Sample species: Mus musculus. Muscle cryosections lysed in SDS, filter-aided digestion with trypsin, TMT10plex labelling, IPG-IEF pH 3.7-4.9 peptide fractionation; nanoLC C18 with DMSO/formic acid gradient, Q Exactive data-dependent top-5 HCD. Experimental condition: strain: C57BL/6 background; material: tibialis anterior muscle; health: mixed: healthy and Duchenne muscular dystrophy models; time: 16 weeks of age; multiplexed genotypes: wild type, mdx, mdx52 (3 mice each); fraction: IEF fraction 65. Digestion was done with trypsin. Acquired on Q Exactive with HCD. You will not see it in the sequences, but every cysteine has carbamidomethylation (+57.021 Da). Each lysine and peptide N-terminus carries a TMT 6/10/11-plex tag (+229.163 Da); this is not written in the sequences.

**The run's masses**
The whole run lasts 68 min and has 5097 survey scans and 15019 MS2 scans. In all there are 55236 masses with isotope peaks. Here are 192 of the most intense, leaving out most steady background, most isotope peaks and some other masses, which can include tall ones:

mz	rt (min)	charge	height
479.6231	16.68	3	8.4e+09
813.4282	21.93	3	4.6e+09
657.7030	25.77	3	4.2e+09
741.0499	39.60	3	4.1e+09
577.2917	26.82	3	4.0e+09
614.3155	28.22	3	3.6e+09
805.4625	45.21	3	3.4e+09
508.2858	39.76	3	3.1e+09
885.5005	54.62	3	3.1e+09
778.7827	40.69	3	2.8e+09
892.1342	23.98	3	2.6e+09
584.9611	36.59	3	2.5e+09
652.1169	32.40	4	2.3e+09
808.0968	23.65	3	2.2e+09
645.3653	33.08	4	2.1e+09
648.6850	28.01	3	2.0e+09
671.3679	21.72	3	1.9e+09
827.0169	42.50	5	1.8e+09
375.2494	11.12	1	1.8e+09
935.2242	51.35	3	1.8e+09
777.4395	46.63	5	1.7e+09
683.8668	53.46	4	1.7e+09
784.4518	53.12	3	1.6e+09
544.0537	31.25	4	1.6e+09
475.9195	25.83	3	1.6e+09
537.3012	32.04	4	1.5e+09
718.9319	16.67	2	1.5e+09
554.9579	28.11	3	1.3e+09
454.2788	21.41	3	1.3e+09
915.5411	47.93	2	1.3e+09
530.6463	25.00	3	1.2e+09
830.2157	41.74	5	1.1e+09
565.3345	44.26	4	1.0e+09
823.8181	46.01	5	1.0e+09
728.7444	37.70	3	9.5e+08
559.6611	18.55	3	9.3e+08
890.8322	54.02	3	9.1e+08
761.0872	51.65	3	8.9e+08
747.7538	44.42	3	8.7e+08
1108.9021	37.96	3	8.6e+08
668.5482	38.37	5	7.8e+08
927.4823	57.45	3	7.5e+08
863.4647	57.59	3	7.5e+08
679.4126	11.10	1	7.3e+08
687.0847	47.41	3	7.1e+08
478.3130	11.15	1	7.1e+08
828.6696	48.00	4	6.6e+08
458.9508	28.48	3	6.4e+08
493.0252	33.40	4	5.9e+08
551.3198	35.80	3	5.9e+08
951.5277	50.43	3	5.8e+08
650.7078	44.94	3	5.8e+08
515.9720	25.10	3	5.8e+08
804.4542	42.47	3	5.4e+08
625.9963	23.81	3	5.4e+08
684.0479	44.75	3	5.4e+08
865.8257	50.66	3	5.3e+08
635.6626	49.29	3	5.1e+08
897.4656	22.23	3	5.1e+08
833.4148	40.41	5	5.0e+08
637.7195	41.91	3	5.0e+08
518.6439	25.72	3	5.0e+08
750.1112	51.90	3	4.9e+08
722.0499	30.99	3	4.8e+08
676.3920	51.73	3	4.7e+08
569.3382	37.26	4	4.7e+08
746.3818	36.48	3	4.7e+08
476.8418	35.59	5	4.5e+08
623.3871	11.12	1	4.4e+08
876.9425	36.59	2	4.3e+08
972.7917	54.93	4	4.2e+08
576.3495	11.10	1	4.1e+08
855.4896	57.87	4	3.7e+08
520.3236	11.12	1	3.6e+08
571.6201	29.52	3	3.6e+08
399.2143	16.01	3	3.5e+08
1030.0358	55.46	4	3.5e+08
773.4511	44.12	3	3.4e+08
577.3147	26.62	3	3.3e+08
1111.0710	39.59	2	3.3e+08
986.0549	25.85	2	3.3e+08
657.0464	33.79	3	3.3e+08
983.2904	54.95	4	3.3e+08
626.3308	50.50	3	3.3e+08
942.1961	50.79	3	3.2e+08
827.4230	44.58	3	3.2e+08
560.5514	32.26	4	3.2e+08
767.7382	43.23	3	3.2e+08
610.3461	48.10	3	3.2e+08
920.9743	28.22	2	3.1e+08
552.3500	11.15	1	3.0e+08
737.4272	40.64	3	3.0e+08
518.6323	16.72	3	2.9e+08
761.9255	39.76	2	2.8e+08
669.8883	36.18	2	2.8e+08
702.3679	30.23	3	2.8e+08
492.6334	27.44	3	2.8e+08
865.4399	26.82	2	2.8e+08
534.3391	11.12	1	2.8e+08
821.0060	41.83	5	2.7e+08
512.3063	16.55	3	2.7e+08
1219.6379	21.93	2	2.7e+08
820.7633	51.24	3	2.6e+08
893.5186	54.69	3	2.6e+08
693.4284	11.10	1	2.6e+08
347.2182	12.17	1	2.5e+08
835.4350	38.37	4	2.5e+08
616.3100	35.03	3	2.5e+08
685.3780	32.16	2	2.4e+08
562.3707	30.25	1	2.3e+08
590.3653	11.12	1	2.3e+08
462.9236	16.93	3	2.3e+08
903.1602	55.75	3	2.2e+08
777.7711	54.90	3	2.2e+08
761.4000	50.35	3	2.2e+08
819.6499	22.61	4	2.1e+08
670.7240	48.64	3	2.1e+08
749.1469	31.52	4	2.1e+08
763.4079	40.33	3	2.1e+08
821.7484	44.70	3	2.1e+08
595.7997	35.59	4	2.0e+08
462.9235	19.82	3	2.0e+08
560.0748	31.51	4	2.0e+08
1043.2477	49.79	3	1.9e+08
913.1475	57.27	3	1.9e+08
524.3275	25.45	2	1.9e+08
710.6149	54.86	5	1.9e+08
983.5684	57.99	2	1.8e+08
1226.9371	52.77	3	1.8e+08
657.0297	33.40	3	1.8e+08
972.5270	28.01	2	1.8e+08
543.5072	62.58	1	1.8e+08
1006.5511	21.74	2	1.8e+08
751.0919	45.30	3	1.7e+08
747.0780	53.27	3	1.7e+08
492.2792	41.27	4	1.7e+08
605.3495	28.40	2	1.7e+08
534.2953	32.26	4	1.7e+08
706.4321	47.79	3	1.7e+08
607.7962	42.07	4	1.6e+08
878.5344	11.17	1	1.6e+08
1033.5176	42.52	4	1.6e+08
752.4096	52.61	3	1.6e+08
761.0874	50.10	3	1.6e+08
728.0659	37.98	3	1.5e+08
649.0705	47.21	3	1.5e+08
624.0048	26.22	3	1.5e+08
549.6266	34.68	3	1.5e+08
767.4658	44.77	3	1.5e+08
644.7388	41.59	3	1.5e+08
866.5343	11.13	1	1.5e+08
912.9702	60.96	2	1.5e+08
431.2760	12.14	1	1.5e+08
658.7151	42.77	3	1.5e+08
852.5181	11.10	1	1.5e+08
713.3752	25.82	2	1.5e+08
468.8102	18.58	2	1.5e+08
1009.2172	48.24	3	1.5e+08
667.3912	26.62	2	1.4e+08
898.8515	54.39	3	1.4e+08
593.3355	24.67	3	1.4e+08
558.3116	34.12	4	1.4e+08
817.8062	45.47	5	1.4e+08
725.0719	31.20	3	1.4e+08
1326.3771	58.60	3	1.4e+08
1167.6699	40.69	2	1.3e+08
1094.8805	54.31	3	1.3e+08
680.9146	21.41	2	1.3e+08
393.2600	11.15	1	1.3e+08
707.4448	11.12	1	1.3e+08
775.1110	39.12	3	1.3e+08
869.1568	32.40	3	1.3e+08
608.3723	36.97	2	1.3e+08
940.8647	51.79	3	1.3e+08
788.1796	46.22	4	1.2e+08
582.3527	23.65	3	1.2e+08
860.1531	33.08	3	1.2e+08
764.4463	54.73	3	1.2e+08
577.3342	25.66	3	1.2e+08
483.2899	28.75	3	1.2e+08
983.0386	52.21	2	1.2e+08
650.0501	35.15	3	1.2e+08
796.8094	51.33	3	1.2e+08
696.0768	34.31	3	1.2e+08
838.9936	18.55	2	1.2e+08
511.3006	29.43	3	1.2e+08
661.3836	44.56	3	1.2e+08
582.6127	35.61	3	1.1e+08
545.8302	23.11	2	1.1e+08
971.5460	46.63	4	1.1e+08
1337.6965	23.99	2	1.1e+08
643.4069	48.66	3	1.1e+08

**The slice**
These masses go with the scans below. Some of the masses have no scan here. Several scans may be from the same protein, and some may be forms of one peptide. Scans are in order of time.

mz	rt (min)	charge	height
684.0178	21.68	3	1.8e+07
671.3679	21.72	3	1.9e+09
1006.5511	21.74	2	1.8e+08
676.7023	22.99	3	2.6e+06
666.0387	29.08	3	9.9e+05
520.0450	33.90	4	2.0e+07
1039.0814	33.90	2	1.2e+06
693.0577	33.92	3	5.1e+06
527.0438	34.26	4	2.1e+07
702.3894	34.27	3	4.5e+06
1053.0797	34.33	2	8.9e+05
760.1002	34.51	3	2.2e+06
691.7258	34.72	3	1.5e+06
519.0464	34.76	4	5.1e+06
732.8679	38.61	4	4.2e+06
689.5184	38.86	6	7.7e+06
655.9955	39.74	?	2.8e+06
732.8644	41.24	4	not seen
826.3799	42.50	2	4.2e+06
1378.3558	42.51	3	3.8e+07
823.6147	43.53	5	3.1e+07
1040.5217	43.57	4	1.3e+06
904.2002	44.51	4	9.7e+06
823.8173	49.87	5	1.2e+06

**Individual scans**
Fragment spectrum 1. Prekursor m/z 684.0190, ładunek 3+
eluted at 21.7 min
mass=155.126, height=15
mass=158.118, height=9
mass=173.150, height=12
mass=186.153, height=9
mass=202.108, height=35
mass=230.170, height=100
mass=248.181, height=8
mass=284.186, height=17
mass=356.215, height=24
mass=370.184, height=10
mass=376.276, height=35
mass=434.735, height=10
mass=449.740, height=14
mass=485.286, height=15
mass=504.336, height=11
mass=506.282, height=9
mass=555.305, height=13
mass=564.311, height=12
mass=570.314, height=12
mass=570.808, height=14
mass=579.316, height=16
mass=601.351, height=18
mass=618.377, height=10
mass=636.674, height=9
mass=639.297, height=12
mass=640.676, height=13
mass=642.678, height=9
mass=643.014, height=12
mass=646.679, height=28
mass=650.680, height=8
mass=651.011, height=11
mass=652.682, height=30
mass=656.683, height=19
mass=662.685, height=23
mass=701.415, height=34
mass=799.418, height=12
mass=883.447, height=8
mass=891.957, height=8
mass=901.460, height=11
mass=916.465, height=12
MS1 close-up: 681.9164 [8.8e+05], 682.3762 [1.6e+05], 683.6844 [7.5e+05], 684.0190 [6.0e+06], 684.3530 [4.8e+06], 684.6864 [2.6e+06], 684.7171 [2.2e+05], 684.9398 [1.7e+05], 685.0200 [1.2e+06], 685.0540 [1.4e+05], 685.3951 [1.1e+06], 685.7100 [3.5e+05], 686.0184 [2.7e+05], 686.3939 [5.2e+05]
Top hit: SSKELEDM(ox)NQK with a calcium ion in place of two protons (+37.947 Da) (unlocalised) (40%); or something unlisted (60%)
Explained peaks:
mz,ion
230.170,tag ion
376.276,y1
504.336,y2
601.351,y3-NH3
618.377,y3
662.685,precursor-CH4SO+++
701.415,y4-CH4SO

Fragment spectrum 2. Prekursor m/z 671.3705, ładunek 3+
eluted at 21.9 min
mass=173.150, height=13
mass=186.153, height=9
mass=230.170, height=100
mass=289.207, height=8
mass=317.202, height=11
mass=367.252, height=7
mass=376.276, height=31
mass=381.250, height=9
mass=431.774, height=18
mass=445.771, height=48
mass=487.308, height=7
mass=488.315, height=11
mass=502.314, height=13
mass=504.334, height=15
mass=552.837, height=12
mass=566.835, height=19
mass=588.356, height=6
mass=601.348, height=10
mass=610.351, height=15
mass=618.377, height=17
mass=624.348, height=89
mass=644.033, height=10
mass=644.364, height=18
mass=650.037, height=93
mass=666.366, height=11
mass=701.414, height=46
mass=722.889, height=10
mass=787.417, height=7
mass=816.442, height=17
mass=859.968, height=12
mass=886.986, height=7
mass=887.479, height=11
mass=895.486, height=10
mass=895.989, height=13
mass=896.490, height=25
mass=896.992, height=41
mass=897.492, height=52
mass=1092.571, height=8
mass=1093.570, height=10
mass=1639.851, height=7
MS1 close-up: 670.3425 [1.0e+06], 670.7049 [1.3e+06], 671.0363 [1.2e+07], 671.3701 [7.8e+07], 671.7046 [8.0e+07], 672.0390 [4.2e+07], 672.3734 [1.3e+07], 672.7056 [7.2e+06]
Top hit: SSKELEDM(ox)NQK (99%)
Explained peaks:
mz,ion
230.170,tag ion
289.207,a1
317.202,b1
376.276,y1
381.250,b3++
445.771,b4++
487.308,y2-NH3
502.314,b5++
504.334,y2
566.835,b6++
601.348,y3-NH3
618.377,y3
624.348,b7++
650.037,precursor-CH4SO+++
701.414,y4-CH4SO
816.442,y5-CH4SO

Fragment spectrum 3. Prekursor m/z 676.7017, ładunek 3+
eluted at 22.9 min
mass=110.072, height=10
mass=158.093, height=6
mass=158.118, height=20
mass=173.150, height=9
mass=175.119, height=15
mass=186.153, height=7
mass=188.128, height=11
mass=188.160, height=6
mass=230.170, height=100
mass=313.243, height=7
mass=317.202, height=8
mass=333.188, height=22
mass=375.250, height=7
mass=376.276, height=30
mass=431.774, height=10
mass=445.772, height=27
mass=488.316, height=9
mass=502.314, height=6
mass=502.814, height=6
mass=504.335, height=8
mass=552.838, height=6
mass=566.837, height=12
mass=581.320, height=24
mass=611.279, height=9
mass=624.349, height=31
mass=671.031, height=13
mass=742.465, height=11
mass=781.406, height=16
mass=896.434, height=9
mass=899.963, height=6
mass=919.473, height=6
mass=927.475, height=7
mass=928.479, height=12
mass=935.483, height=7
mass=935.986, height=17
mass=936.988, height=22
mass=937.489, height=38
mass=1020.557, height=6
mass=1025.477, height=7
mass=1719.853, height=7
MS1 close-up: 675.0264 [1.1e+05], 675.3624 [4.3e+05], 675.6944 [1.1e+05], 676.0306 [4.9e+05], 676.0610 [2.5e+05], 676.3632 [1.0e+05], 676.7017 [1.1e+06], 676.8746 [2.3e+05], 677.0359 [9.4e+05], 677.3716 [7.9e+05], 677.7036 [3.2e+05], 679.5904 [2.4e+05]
Relative to scan 2, this peptide measures about 15.99 Da heavier. The peaks in common include that scan's b1, b4++, b5++, b6++, b7++, y1 and y2.
Top hit: SSKELEDM(diox)NQK (85%); or something unlisted (15%)
Explained peaks:
mz,ion
230.170,tag ion
317.202,b1
376.276,y1
445.772,b4++
502.314,b5++
502.814,b5++ 13C
504.335,y2
566.837,b6++
624.349,b7++
671.031,precursor-NH3+++
781.406,y4
896.434,y5
1025.477,y6

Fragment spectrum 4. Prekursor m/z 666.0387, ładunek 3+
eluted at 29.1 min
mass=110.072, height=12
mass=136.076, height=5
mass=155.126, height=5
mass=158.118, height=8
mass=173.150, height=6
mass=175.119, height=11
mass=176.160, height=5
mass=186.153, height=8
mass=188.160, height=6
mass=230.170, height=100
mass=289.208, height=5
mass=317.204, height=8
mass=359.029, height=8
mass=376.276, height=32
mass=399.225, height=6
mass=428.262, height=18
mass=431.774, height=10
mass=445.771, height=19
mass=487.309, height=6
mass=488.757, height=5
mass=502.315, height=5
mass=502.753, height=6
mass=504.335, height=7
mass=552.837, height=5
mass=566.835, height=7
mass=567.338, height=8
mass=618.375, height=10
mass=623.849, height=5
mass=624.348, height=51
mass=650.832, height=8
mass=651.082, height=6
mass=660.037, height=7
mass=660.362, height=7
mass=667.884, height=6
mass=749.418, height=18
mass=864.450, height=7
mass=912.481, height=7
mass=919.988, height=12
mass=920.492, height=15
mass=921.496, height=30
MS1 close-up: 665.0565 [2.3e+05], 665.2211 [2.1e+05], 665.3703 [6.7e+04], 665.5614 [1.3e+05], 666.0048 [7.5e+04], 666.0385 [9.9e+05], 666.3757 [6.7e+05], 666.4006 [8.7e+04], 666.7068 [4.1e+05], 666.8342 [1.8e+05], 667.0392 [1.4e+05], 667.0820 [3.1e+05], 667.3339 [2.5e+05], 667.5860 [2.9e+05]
Relative to scan 2, this peptide measures about 16.00 Da lighter. Recurring here: that scan's b1, b4++, b5++, b6++, b7++, y1, y2 and y3.
Top hit: SSKELEDMNQK (99%)
Explained peaks:
mz,ion
230.170,tag ion
289.208,a1
317.204,b1
376.276,y1
445.771,b4++
487.309,y2-NH3
502.315,b5++
504.335,y2
566.835,b6++
567.338,b6++ 13C
618.375,y3
624.348,b7++
660.037,precursor-H2O+++
660.362,precursor-NH3+++
749.418,y4
864.450,y5

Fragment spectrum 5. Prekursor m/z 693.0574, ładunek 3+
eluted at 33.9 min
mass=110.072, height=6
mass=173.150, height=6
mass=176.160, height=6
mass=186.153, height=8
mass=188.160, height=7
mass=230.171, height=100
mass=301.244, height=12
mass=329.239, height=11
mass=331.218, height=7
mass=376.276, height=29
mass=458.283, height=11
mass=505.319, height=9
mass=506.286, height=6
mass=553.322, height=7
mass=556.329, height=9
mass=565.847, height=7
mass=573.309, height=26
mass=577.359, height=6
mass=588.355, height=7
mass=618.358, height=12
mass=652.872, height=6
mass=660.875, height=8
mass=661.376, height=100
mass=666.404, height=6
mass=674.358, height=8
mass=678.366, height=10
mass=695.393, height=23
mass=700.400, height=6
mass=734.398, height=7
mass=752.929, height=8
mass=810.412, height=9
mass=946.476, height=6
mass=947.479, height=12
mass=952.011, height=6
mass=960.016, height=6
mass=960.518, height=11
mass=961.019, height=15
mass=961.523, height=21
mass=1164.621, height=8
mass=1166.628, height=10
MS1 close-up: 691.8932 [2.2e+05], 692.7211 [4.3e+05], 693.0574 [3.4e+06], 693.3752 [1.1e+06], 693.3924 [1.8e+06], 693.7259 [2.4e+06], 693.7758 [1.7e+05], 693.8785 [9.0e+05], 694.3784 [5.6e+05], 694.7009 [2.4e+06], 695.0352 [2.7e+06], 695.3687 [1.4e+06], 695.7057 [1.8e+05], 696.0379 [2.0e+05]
Top hit: VEDTVKHDW(kyn)EK (90%)
Explained peaks:
mz,ion
110.072,immonium H
230.171,tag ion
301.244,a1
329.239,b1
376.276,y1
458.283,b2
505.319,y2
565.847,b6++
573.309,b3
652.872,y6++
674.358,b4
678.366,y3-NH3
695.393,y3
752.929,y8++
947.479,y5

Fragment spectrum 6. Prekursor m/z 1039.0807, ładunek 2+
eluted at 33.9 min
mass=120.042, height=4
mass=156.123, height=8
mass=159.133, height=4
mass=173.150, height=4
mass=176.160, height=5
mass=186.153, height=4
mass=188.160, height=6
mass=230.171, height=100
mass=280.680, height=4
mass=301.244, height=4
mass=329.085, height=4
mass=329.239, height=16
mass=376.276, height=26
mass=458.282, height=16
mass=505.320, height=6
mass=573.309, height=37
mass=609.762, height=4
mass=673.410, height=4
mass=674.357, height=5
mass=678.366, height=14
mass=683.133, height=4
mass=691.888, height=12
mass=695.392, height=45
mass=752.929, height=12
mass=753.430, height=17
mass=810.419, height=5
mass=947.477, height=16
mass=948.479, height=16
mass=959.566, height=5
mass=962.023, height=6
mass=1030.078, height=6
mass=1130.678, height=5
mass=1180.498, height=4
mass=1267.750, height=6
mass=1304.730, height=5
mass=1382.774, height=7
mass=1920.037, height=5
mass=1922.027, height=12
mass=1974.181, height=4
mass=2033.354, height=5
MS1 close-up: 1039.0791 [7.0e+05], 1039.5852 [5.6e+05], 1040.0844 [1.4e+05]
Same neutral mass as scan 5, at another charge and at about the same time. Shared peaks include scan 5's b2, b3, b4, y1, y2, y3, y5 and y8++.
Top hit: VEDTVKHDW(kyn)EK (90%)
Explained peaks:
mz,ion
230.171,tag ion
301.244,a1
329.239,b1
376.276,y1
458.282,b2
505.320,y2
573.309,b3
673.410,internal DTVK
674.357,b4
678.366,y3-NH3
691.888,b8++
695.392,y3
752.929,y8++
753.430,y8++ 13C
810.419,y4
947.477,y5
948.479,y5 13C
1030.078,precursor-H2O++
1130.678,b6
1267.750,b7
1304.730,y6
1382.774,b8

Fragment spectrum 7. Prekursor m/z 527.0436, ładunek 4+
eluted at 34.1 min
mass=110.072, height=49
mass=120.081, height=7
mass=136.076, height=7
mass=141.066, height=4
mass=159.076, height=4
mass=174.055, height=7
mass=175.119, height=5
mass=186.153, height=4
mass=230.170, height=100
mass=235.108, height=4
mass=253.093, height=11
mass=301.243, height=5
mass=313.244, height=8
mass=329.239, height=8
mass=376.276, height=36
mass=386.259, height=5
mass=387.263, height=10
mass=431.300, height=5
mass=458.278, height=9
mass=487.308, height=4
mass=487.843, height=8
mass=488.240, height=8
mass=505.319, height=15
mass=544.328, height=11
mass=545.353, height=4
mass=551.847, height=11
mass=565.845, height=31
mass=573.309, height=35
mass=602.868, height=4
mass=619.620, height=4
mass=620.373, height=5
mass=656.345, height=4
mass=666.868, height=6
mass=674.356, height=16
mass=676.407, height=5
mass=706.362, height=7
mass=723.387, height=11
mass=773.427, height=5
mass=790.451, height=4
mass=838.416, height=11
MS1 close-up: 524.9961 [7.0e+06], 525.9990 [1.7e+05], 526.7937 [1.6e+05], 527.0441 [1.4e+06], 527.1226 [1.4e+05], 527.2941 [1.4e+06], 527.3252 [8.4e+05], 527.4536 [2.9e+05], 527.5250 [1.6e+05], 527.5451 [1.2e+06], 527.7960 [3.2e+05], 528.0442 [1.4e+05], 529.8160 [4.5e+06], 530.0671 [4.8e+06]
Against scan 5, the neutral mass is about 27.99 Da heavier. The peaks in common include scan 5's b1, b2, b3, b4, b6++, y1 and y2. Shifted by that mass, divided by the ion's charge: scan 5's y3 to 723.387, y6++ to 666.868.
Top hit: VEDTVKHDW(diox)EK (90%)
Explained peaks:
mz,ion
110.072,immonium H
230.170,tag ion
253.093,internal HD
301.243,a1
329.239,b1
376.276,y1
458.278,b2
487.308,y2-H2O
488.240,y5++
505.319,y2
565.845,b6++
573.309,b3
656.345,b4-H2O
666.868,y6++
674.356,b4
706.362,y3-NH3
723.387,y3
773.427,b5
838.416,y4

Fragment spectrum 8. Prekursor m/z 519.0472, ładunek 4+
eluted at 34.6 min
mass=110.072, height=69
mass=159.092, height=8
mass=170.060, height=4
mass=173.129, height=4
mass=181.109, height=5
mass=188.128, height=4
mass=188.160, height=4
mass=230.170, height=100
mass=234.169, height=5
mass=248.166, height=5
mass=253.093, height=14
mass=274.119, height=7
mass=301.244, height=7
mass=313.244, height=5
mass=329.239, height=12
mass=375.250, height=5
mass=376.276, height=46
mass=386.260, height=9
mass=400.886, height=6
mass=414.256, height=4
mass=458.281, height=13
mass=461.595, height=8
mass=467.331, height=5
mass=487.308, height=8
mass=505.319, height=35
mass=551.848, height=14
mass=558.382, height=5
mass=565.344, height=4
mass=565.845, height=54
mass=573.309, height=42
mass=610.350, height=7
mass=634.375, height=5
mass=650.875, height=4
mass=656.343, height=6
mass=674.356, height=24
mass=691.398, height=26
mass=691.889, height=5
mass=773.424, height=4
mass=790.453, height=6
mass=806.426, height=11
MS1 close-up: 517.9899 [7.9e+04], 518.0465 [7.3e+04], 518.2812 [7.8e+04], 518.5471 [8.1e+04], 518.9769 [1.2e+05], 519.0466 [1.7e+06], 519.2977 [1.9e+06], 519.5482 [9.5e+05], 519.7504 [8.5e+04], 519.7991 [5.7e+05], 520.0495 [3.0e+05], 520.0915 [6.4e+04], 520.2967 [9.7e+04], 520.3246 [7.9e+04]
Relative to scan 6, the neutral mass is about 3.99 Da lighter. Shared peaks include that scan's b1, b2, b3, b4, b8++, y1 and y2. Moved by the same mass: that scan's y3 to 691.398, y4 to 806.426.
Top hit: VEDTVKHDWEK (99%)
Explained peaks:
mz,ion
110.072,immonium H
159.092,immonium W
230.170,tag ion
253.093,internal HD
301.244,a1
329.239,b1
376.276,y1
458.281,b2
461.595,b8+++
487.308,y2-H2O
505.319,y2
558.382,internal TVK
565.845,b6++
573.309,b3
610.350,internal KHD
634.375,b7++
650.875,y6++
656.343,b4-H2O
674.356,b4
691.398,y3
691.889,b8++
773.424,b5
806.426,y4

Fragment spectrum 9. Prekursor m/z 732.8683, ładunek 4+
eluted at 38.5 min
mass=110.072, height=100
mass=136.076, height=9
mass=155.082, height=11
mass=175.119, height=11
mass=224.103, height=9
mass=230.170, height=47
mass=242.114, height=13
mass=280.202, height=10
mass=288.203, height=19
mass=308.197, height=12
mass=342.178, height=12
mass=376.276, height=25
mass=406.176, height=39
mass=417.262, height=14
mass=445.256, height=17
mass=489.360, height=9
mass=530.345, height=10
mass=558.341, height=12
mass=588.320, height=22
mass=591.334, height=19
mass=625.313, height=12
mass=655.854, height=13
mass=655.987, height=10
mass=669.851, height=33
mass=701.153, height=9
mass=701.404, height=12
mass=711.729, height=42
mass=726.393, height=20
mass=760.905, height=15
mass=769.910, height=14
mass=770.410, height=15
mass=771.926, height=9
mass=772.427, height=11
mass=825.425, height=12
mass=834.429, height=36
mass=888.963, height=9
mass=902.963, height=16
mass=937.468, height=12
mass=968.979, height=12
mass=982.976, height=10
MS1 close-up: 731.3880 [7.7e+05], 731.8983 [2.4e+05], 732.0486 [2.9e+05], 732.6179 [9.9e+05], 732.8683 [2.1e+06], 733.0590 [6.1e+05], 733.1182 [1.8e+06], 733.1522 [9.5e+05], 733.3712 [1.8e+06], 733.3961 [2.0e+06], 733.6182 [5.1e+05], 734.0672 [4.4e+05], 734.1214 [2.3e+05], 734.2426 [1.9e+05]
Top hit: unknown

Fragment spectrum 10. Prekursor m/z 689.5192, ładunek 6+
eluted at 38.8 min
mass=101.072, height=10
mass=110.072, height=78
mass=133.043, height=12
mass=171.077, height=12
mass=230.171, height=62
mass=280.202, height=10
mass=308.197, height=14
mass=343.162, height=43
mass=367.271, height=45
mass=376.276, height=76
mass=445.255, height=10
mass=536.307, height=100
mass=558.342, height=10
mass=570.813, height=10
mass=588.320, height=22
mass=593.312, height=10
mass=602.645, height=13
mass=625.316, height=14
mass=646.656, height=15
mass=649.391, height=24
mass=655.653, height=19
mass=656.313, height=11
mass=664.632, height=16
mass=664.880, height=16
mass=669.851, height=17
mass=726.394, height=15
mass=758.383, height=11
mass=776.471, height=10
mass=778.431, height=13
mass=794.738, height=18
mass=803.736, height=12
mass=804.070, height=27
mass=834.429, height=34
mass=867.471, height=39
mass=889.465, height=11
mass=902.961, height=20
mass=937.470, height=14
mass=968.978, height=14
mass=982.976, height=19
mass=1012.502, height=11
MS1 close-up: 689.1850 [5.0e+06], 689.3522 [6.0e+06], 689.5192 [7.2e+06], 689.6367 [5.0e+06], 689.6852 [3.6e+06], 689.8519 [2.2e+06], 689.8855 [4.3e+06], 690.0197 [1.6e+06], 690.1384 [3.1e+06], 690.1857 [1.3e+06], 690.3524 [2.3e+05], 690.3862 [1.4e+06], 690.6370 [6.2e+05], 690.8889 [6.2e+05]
Top hit: ESEKENYLSEHCPPLHIP(ox)GSMSEVQELCK via the M+1 peak (55%); or ESEKENYLSEHCPPLHIPGSM(ox)SEVQELCK via the M+1 peak (25%); or something unlisted (20%)
Explained peaks (best match):
mz,ion
101.072,immonium Q
110.072,immonium H
133.043,immonium C(cam)
171.077,internal P(ox)G
230.171,tag ion
308.197,internal PPL
376.276,y1
445.255,internal PPLH
536.307,y2
558.342,internal PPLHI
588.320,b6++
649.391,y3
655.653,b12+++
669.851,b7++
726.394,b8++
778.431,y4
803.736,b16+++
804.070,b16+++ 13C
834.429,b10++
889.465,y5-NH3
902.961,b11++
982.976,b12++

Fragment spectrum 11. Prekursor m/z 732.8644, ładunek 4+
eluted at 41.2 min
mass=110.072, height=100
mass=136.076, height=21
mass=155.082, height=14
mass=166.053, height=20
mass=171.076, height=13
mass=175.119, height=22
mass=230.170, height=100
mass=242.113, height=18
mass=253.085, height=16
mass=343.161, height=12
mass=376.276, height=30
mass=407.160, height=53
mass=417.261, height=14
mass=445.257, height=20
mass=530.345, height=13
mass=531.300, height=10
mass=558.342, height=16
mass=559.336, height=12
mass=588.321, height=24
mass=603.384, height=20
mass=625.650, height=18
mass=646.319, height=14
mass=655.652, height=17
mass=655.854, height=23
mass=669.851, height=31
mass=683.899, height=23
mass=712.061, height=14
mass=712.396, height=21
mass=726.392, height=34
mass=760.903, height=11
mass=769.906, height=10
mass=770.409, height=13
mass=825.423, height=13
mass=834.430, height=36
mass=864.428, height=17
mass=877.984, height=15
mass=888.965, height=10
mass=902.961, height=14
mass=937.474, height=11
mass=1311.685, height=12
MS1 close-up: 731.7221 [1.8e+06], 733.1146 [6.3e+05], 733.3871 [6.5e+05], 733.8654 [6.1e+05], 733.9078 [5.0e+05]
Top hit: ESEKENYLSEHCPPLHIPGSM(ox) (98%)
Explained peaks:
mz,ion
110.072,immonium H
136.076,immonium Y
155.082,internal PG
166.053,y1
230.170,tag ion
242.113,internal PGS
253.085,y2
343.161,y4-CH4SO
407.160,y4
445.257,internal PPLH
531.300,b5++
558.342,internal PPLHI
588.321,b6++
655.652,b12+++
669.851,b7++
726.392,b8++
760.903,b9-H2O++
769.906,b9++
770.409,b9++ 13C
825.423,b10-H2O++
834.430,b10++
902.961,b11++

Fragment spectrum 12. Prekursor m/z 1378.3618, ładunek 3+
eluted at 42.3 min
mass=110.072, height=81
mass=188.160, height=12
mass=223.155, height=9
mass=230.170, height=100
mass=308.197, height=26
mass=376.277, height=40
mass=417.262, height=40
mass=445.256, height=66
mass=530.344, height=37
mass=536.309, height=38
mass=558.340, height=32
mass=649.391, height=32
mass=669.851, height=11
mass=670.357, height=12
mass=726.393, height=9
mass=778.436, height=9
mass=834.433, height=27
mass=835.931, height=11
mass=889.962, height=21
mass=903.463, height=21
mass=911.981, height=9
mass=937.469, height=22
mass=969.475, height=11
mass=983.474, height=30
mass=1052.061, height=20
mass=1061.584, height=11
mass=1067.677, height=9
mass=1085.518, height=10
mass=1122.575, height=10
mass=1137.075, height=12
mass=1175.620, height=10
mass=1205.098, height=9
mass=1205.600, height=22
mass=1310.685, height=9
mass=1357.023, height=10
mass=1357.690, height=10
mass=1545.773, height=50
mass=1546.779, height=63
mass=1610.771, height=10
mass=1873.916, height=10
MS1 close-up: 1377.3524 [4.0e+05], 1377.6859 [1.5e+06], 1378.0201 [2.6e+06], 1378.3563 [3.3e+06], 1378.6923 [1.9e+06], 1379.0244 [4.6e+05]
Top hit: ESEKENYLSEHCPPLHIP(ox)GSMSEVQELCK via the M+2 peak (60%); or ESEKENYLSEHCPPLHIPGSM(ox)SEVQELCK via the M+2 peak (25%); or something unlisted (15%)
Explained peaks (best match):
mz,ion
110.072,immonium H
230.170,tag ion
308.197,internal PPL
376.277,y1
445.256,internal PPLH
536.309,y2
558.340,internal PPLHI
649.391,y3
669.851,b7++
670.357,b7++ 13C
726.393,b8++
778.436,y4
834.433,b10++
1061.584,b5
1175.620,b6
1205.098,b16++
1205.600,b16++ 13C

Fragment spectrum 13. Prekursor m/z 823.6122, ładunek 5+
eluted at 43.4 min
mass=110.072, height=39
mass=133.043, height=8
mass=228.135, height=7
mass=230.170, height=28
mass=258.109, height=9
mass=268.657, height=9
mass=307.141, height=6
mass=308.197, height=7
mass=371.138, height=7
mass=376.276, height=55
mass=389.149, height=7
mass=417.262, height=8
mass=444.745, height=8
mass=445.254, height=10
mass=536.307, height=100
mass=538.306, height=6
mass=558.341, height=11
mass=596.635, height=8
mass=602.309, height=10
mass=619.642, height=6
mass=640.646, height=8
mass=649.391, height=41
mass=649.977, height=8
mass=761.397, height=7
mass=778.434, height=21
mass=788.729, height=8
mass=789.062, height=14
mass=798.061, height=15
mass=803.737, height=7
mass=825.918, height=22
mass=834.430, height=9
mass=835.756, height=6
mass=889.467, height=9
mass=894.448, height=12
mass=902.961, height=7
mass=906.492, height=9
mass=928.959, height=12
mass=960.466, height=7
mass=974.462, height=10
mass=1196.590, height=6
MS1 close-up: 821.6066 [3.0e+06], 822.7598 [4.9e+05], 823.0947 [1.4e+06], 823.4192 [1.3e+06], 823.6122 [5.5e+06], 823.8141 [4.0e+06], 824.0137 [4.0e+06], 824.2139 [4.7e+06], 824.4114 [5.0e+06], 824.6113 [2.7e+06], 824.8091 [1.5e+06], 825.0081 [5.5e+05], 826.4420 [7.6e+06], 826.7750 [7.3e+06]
Top hit: ESEKEN(-nh3)YLSEHCPPLHIP(ox)GSMSEVQELCK (25%); or ESEKEN(-nh3)YLSEHCPPLHIPGSM(ox)SEVQELCK (10%); or something unlisted (65%)
Explained peaks (best match):
mz,ion
110.072,immonium H
133.043,immonium C(cam)
228.135,internal VQ
230.170,tag ion
258.109,internal QE
268.657,y2++
308.197,internal PPL
376.276,y1
389.149,internal P(ox)GSM
444.745,y5-H2O++
445.254,internal PPLH
536.307,y2
558.341,internal PPLHI
596.635,b11+++
649.391,y3
649.977,b12+++
761.397,b9++
778.434,y4
798.061,b16+++
825.918,b10++
835.756,b17+++
889.467,y5-NH3
894.448,b11++
906.492,y5
974.462,b12++
1196.590,b16++

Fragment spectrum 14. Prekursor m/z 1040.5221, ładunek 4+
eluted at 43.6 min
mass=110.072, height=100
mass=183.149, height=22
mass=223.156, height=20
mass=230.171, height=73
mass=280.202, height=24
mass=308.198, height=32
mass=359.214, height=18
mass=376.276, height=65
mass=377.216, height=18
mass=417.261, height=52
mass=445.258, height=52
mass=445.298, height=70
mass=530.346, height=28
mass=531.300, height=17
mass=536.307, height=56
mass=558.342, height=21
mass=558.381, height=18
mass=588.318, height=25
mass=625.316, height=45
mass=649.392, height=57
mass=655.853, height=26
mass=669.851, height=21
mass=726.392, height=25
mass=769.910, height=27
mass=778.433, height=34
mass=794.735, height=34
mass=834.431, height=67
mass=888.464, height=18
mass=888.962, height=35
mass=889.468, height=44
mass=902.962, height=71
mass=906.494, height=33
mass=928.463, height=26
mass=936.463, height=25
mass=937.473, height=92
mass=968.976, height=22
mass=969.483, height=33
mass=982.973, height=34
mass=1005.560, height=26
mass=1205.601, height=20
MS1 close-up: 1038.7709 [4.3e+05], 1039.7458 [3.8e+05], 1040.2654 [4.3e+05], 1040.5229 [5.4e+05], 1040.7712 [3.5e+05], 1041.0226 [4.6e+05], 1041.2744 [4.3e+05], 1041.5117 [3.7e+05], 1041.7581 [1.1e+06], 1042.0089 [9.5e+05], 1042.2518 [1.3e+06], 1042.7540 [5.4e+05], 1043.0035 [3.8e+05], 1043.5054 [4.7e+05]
Top hit: no confident match

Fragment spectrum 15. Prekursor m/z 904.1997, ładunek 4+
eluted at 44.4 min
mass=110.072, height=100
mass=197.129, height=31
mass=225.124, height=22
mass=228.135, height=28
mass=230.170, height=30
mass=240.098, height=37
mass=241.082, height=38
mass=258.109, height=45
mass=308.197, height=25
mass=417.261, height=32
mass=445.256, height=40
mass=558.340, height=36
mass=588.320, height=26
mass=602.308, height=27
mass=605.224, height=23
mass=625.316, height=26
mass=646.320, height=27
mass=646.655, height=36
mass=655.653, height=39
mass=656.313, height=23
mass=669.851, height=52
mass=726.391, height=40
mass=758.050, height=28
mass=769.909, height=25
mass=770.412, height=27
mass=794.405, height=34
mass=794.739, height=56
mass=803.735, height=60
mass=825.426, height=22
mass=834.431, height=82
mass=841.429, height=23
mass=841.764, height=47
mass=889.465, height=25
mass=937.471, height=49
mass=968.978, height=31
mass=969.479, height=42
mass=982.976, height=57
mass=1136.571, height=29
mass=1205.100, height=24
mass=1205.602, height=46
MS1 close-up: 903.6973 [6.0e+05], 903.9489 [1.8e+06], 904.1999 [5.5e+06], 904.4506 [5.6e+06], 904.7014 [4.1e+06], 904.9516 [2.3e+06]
Relative to scan 11, this peptide measures about 685.34 Da heavier. Shared peaks include that scan's b6++, b7++, b8++, b9++, b10++ and b12+++.
Top hit: ESEKENYLSEHCPPLHIP(ox)GSMSEVQEL (50%); or ESEKENYLSEHCPPLHIPGSM(ox)SEVQEL (20%); or something unlisted (30%)
Explained peaks (best match):
mz,ion
110.072,immonium H
228.135,internal VQ
230.170,tag ion
240.098,internal QE-H2O
258.109,internal QE
308.197,internal PPL
445.256,internal PPLH
558.340,internal PPLHI
588.320,b6++
602.308,b11+++
605.224,internal P(ox)GSMSE
655.653,b12+++
669.851,b7++
726.391,b8++
758.050,b15+++
769.909,b9++
770.412,b9++ 13C
803.735,b16+++
834.431,b10++
841.429,b17+++
841.764,b17+++ 13C
982.976,b12++
1136.571,b15++
1205.100,b16++
1205.602,b16++ 13C

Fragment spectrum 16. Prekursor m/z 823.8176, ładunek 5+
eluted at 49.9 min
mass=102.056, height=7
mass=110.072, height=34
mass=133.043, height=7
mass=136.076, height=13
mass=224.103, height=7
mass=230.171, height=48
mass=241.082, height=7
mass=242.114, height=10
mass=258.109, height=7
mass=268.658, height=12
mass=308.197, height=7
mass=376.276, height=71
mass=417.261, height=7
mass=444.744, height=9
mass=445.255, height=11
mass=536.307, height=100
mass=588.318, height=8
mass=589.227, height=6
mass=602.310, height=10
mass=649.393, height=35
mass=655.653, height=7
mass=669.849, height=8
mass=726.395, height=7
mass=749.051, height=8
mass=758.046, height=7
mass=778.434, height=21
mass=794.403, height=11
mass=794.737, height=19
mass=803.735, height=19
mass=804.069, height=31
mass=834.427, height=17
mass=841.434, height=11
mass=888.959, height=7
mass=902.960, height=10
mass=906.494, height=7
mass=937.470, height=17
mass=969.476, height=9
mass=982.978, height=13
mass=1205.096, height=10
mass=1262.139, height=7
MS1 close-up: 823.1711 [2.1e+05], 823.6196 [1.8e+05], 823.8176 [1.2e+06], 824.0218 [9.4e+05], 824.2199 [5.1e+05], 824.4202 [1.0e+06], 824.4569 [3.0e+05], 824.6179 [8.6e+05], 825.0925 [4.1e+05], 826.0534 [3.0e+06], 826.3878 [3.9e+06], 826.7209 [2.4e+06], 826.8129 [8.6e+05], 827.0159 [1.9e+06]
Compared with scan 11, this peptide measures about 1186.62 Da heavier. Shared peaks include scan 11's b6++, b7++, b8++, b10++, b11++ and b12+++.
Top hit: ESEKENYLSEHCPPLHIPGSMSEVQELCK (99%)
Explained peaks:
mz,ion
102.056,immonium E
110.072,immonium H
133.043,immonium C(cam)
136.076,immonium Y
224.103,internal PGS-H2O
230.171,tag ion
242.114,internal PGS
258.109,internal QE
268.658,y2++
308.197,internal PPL
376.276,y1
444.744,y5-H2O++
445.255,internal PPLH
536.307,y2
588.318,b6++
589.227,internal PGSMSE
602.310,b11+++
649.393,y3
655.653,b12+++
669.849,b7++
726.395,b8++
758.046,b15+++
778.434,y4
803.735,b16+++
804.069,b16+++ 13C
834.427,b10++
841.434,b17+++
902.960,b11++
906.494,y5
982.978,b12++
1205.096,b16++

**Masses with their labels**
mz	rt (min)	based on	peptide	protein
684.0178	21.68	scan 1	SSKELEDM(ox)NQK, carrying a calcium ion in place of two protons (+37.947 Da) at an undetermined site (only a guess)	Tnni2, if the peptide is right
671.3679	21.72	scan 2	SSKELEDM(ox)NQK	Tnni2
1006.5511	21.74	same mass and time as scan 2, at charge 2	SSKELEDM(ox)NQK	Tnni2
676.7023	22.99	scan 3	SSKELEDM(diox)NQK	Tnni2
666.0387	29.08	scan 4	SSKELEDMNQK	Tnni2
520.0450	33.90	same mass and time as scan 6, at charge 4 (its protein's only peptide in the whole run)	VEDTVKHDW(kyn)EK	Txnrd1 (rests on one peptide)
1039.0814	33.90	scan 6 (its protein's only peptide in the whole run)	VEDTVKHDW(kyn)EK	Txnrd1 (rests on one peptide)
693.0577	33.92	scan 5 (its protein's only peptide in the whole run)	VEDTVKHDW(kyn)EK	Txnrd1 (rests on one peptide)
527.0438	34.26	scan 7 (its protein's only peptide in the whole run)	VEDTVKHDW(diox)EK	Txnrd1 (rests on one peptide)
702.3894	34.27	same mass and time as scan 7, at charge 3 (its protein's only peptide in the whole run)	VEDTVKHDW(diox)EK	Txnrd1 (rests on one peptide)
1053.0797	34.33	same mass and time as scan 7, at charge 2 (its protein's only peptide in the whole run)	VEDTVKHDW(diox)EK	Txnrd1 (rests on one peptide)
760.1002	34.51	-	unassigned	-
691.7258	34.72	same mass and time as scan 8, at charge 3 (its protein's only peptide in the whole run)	VEDTVKHDWEK	Txnrd1 (rests on one peptide)
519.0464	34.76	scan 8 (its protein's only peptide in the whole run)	VEDTVKHDWEK	Txnrd1 (rests on one peptide)
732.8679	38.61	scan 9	unassigned	-
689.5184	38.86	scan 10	ESEKENYLSEHCPPLHIP(ox)GSMSEVQELCK via the M+1 peak (uncertain)	Tnni2, if the peptide is right
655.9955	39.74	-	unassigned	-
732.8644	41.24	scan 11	ESEKENYLSEHCPPLHIPGSM(ox)	Tnni2
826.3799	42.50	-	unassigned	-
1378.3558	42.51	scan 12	ESEKENYLSEHCPPLHIP(ox)GSMSEVQELCK via the M+2 peak (site uncertain)	Tnni2
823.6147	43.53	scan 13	ESEKEN(-nh3)YLSEHCPPLHIP(ox)GSMSEVQELCK (only a guess)	Tnni2, if the peptide is right
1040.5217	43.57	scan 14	unassigned	-
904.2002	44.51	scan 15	ESEKENYLSEHCPPLHIP(ox)GSMSEVQEL (uncertain)	Tnni2, if the peptide is right
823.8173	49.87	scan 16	ESEKENYLSEHCPPLHIPGSMSEVQELCK	Tnni2

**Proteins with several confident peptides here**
- Scans 2, 3, 4, 11, 12 and 16: 3 peptides of Troponin I, fast skeletal muscle (Tnni2, P13412). These scans cover residues 38-66 and 89-99 of its 182 residues. Scans 1, 10, 13 and 15 may belong here too.